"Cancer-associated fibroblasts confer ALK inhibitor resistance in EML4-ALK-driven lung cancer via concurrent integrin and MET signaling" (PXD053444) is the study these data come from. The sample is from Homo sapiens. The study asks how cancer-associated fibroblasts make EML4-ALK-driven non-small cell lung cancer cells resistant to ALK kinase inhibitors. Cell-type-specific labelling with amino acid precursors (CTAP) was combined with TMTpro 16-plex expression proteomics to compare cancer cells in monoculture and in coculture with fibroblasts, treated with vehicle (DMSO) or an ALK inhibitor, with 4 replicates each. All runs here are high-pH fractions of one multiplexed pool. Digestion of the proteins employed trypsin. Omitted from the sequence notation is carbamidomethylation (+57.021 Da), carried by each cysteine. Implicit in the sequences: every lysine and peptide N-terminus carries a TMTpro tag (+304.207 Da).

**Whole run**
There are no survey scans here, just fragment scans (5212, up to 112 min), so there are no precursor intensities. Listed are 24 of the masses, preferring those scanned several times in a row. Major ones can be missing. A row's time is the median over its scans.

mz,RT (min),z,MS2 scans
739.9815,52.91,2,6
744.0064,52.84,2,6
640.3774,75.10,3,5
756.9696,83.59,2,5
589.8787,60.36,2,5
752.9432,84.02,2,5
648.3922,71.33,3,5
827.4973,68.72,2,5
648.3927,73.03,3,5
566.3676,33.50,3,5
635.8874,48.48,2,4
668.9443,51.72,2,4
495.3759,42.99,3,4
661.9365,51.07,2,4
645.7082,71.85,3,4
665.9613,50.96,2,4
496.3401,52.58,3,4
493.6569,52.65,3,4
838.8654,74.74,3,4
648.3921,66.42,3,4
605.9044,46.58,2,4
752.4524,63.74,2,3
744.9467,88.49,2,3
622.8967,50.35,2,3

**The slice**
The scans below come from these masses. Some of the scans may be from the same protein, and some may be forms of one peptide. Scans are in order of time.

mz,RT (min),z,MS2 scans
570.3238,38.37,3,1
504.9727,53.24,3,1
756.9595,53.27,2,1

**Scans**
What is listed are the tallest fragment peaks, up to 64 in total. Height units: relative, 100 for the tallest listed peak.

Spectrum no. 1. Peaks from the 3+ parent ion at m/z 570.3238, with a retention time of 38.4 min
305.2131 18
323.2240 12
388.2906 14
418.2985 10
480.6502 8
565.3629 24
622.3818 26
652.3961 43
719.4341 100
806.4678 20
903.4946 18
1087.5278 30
Fragment annotation: 622.3818 -> y3, 719.4341 -> y4, 806.4678 -> y5, 418.2985 -> b1, 565.3629 -> b2, 652.3961 -> b3, 903.4946 -> b5, 305.2131 -> tag ion
Rank 1: IFSHNSPGNK
ID confidence: 95%

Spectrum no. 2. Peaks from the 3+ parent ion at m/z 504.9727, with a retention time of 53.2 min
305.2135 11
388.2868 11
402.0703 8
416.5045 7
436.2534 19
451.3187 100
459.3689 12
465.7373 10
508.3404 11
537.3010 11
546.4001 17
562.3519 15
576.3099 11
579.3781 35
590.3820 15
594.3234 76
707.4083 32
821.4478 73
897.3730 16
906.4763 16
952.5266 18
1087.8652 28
Fragment annotation: 451.3187 -> y1, 579.3781 -> y2, 436.2534 -> b1, 537.3010 -> b2, 594.3234 -> b3, 707.4083 -> b4, 821.4478 -> b5, 562.3519 -> y2-NH3, 576.3099 -> b3-H2O, 305.2135 -> tag ion
Rank 1: MTGLNLQK
ID confidence: 99%

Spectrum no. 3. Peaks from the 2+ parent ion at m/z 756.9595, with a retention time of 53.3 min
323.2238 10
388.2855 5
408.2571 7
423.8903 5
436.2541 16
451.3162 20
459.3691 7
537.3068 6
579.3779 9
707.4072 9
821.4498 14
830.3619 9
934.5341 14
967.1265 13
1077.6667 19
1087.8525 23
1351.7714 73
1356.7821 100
Same neutral mass as scan 2, in a different charge state and at about the same time. Recurring here: scan 2's b1, b2, b4, b5, y1 and y2.
Fragment annotation: 451.3162 -> y1, 579.3779 -> y2, 1077.6667 -> y7, 436.2541 -> b1, 537.3068 -> b2, 707.4072 -> b4, 821.4498 -> b5, 934.5341 -> b6, 408.2571 -> a1
Rank 1: MTGLNLQK
ID confidence: 99%

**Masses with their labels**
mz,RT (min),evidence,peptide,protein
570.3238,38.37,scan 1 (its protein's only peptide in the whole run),IFSHNSPGNK,TRPA1 (rests on one peptide)
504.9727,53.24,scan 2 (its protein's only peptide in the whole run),MTGLNLQK,MRPS22 (rests on one peptide)
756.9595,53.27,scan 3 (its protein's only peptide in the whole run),MTGLNLQK,MRPS22 (rests on one peptide)